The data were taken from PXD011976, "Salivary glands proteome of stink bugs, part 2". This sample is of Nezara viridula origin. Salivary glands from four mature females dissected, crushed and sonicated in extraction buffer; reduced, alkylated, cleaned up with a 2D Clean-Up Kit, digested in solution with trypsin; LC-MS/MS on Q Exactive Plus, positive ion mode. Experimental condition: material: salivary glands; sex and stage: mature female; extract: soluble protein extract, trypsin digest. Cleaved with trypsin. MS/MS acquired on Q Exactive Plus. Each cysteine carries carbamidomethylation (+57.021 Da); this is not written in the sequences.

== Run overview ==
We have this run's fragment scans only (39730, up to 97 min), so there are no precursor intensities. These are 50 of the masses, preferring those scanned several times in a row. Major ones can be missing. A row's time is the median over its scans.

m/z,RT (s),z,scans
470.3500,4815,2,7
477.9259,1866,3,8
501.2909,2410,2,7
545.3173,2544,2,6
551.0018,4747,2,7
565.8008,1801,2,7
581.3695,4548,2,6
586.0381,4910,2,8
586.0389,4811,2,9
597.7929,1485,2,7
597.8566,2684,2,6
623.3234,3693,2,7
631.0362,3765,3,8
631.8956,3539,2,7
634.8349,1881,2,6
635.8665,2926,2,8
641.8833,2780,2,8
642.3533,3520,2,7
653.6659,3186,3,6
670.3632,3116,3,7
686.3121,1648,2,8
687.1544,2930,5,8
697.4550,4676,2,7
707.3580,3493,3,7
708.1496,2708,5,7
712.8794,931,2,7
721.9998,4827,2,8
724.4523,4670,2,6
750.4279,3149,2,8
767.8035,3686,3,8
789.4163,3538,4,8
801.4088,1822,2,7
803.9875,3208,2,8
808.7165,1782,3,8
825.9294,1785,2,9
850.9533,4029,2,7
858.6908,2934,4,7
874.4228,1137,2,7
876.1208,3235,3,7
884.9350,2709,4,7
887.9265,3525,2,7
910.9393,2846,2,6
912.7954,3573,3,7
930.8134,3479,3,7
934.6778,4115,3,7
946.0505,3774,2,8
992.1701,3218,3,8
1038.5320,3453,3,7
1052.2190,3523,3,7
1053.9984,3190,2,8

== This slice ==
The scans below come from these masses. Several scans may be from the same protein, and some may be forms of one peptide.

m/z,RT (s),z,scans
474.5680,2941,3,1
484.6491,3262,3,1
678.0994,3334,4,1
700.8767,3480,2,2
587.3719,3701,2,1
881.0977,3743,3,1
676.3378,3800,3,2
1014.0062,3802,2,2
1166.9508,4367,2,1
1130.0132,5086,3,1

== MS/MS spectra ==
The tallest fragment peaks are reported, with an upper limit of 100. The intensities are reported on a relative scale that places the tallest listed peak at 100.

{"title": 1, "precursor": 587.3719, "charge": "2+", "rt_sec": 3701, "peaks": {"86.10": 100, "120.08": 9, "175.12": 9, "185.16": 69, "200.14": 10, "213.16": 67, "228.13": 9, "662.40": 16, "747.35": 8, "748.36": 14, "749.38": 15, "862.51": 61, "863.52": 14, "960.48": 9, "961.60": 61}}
Possible sequences: {"VLVSLLNLFR": "90%"}
Protein: Protein VAC14 homolog (NEZAVI_LOCUS4603, A0A9P0ECR6)
Explained peaks: 86.10 [imm(L/I)], 120.08 [imm(F)], 175.12 [y1+], 185.16 [a2+], 200.14 [int(LN-CO)], 213.16 [b2+], 228.13 [int(LN)], 662.40 [y5+], 862.51 [y7+]

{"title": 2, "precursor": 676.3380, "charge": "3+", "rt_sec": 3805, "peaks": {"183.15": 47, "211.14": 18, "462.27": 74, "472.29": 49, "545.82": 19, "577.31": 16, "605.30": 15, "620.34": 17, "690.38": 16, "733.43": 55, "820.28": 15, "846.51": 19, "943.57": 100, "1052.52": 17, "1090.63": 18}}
Possible sequences: {"MESEMETVFPILLCSLK": "90%"}
Protein: Protein VAC14 homolog (NEZAVI_LOCUS4603, A0A9P0ECR6)
Explained peaks: 183.15 [int(PI-CO)], 211.14 [int(PI)], 472.29 [y8++], 545.82 [y9++], 620.34 [y5+], 733.43 [y6+], 820.28 [b7-H2O+], 846.51 [y7+], 943.57 [y8+], 1090.63 [y9+]

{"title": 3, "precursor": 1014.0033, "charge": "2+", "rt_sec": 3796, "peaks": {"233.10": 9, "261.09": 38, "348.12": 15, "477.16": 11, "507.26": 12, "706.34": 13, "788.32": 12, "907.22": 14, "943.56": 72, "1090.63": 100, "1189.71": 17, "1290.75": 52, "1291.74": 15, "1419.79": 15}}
Possible sequences: {"MESEMETVFPILLCSLK": "99%"}
Protein: Protein VAC14 homolog (NEZAVI_LOCUS4603, A0A9P0ECR6)
Explained peaks: 233.10 [a2+], 261.09 [b2+], 348.12 [b3+], 477.16 [b4+], 507.26 [y4+], 943.56 [y8+], 1090.63 [y9+], 1189.71 [y10+], 1290.75 [y11+], 1419.79 [y12+]

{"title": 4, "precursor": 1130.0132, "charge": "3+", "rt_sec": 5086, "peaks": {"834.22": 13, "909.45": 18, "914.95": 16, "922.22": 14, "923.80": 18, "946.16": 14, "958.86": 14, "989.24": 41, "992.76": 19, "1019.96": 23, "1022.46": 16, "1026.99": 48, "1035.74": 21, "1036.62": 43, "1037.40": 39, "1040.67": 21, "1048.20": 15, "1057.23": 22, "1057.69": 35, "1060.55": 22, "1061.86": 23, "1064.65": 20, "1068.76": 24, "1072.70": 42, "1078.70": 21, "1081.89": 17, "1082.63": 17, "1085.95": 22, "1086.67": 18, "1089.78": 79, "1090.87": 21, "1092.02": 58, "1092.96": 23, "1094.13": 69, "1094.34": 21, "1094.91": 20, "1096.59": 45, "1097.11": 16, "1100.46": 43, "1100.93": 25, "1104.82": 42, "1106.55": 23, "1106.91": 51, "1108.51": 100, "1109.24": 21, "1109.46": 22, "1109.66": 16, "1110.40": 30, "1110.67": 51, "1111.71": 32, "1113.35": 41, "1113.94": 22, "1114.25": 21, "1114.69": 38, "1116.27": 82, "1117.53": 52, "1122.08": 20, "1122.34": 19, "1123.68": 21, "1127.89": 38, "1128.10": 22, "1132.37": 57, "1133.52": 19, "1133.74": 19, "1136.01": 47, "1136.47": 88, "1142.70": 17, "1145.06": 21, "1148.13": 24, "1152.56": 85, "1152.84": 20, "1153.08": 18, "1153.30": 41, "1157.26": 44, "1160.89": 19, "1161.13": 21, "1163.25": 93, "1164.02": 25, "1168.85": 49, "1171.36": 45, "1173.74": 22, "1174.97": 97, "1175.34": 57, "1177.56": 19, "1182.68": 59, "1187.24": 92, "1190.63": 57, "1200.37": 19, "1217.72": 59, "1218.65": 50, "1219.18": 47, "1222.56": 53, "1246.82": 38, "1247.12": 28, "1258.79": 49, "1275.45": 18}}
Possible sequences: not identified

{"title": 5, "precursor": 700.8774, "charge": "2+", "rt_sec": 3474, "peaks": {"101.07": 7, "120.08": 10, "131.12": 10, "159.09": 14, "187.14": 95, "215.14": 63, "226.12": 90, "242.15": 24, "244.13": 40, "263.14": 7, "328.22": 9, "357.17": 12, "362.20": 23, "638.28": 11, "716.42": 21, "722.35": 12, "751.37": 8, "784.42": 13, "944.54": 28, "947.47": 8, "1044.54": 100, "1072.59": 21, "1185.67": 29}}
Possible sequences: {"GSVLPYFTEIFK": "90%"}
Protein: Protein VAC14 homolog (NEZAVI_LOCUS4603, A0A9P0ECR6)
Explained peaks: 120.08 [imm(F)], 226.12 [b3-H2O+], 244.13 [b3+], 751.37 [int(PYFTEI)], 784.42 [y6+], 947.47 [y7+], 1044.54 [y8+]
Another precursor seems to contribute: TIIQDLLQLSQK, charge 2, m/z 700.41; its peaks: 215.14 [b2+], 328.22 [b3+], 362.20 [y3+], 944.54 [y8+], 1072.59 [y9+]

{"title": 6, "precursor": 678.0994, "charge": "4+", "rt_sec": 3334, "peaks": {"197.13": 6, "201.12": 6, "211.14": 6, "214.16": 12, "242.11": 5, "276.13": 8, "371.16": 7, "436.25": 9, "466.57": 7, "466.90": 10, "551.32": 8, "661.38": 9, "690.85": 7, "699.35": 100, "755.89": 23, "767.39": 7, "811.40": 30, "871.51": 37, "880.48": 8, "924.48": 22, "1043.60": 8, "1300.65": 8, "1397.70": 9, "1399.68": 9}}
Possible sequences: {"DNQKPLDLFQIPGSEFLTDKFEK": "90%"}
Protein: Solute carrier family 12 member 9 (NEZAVI_LOCUS14185, A0A9P0HQJ2)
Explained peaks: 211.14 [int(PL)], 242.11 [int(PGS)], 276.13 [int(FQ)], 371.16 [int(PGSE)], 466.57 [y12+++], 466.90 [y12+++ isotope], 551.32 [y4+], 690.85 [y12-NH3++], 699.35 [y12++], 755.89 [y13++], 767.39 [y6+], 811.40 [b7+], 880.48 [y7+], 924.48 [b8+], 1300.65 [y11+], 1397.70 [y12+]

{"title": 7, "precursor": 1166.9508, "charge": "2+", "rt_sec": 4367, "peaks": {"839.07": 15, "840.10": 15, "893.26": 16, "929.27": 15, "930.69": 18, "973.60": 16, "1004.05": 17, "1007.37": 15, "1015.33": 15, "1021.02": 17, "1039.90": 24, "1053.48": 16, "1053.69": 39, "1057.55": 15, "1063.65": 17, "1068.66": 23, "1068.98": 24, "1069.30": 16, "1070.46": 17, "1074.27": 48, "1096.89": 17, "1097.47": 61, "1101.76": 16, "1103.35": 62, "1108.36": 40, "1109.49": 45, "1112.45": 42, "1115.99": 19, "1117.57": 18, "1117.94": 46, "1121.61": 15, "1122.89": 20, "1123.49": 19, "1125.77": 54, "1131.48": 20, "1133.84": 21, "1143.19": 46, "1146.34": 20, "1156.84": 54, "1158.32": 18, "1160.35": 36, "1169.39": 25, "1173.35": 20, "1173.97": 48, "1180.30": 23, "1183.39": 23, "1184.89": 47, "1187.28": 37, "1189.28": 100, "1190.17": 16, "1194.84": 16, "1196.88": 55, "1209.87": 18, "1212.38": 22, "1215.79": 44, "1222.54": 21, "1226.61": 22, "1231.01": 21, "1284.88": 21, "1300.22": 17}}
Possible sequences: not identified

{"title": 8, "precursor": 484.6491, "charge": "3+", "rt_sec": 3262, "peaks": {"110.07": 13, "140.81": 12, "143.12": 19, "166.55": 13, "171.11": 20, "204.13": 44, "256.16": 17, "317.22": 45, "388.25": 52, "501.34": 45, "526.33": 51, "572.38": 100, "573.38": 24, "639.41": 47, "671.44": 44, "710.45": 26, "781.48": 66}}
Possible sequences: {"KGGLIGLAAVAIALGK": "99%"}
Protein: Protein VAC14 homolog (NEZAVI_LOCUS4603, A0A9P0ECR6)
Explained peaks: 143.12 [int(GL-CO)], 171.11 [int(GL)], 204.13 [y2+], 256.16 [int(LAA)], 317.22 [y3+], 388.25 [y4+], 501.34 [y5+], 526.33 [b6+], 572.38 [y6+], 639.41 [b7+], 671.44 [y7+], 710.45 [b8+], 781.48 [b9+]

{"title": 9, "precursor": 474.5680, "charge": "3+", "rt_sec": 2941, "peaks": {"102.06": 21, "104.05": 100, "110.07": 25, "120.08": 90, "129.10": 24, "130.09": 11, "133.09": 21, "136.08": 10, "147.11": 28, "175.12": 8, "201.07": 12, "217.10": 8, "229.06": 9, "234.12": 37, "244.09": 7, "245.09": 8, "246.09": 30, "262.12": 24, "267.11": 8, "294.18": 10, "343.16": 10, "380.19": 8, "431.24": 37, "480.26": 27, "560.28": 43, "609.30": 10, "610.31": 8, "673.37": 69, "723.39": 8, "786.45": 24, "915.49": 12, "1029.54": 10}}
Possible sequences: {"MNFNELLEHFK": "99%"}
Protein: Protein VAC14 homolog (NEZAVI_LOCUS4603, A0A9P0ECR6)
Explained peaks: 102.06 [imm(E)], 104.05 [imm(M)], 110.07 [imm(H)], 120.08 [imm(F)], 129.10 [y1-H2O+], 130.09 [y1-NH3+], 147.11 [y1+], 229.06 [b2-NH3+], 234.12 [int(NF-CO)], 244.09 [int(NE)], 246.09 [b2+], 262.12 [int(NF)], 267.11 [int(EH)], 294.18 [y2+], 380.19 [int(LEH)], 431.24 [y3+], 560.28 [y4+], 673.37 [y5+], 786.45 [y6+], 915.49 [y7+], 1029.54 [y8+]

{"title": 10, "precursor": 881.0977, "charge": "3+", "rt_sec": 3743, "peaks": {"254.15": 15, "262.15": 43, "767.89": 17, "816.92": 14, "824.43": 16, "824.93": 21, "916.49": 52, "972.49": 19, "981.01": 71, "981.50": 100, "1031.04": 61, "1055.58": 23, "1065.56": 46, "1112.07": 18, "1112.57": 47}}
Possible sequences: {"DSSEYVEALIRPILTNFSDNDSR": "90%"}
Protein: Protein VAC14 homolog (NEZAVI_LOCUS4603, A0A9P0ECR6)
Explained peaks: 262.15 [y2+], 767.89 [y13++], 824.43 [y14++], 824.93 [y14++ isotope], 916.49 [y16++], 972.49 [y17-NH3++], 981.01 [y17++], 981.50 [y17++ isotope], 1112.07 [y19++], 1112.57 [y19++ isotope]

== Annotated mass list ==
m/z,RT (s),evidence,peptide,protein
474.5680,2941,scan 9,MNFNELLEHFK,Protein VAC14 homolog (A0A9P0ECR6)
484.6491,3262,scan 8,KGGLIGLAAVAIALGK,Protein VAC14 homolog (A0A9P0ECR6)
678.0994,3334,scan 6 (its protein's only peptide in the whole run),DNQKPLDLFQIPGSEFLTDKFEK,Solute carrier family 12 member 9 (A0A9P0HQJ2) (rests on one peptide)
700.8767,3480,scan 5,GSVLPYFTEIFK,Protein VAC14 homolog (A0A9P0ECR6)
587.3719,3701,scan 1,VLVSLLNLFR,Protein VAC14 homolog (A0A9P0ECR6)
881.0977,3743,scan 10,DSSEYVEALIRPILTNFSDNDSR,Protein VAC14 homolog (A0A9P0ECR6)
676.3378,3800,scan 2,MESEMETVFPILLCSLK,Protein VAC14 homolog (A0A9P0ECR6)
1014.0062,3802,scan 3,MESEMETVFPILLCSLK,Protein VAC14 homolog (A0A9P0ECR6)
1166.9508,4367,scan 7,not assigned,-
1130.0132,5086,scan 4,not assigned,-

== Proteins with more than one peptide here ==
- Scans 1, 2, 3, 5, 8, 9 and 10: 6 peptides of Protein VAC14 homolog (NEZAVI_LOCUS4603, A0A9P0ECR6). These scans cover residues 69-107, 125-136, 386-402, 439-448 and 649-659 of its 687 residues.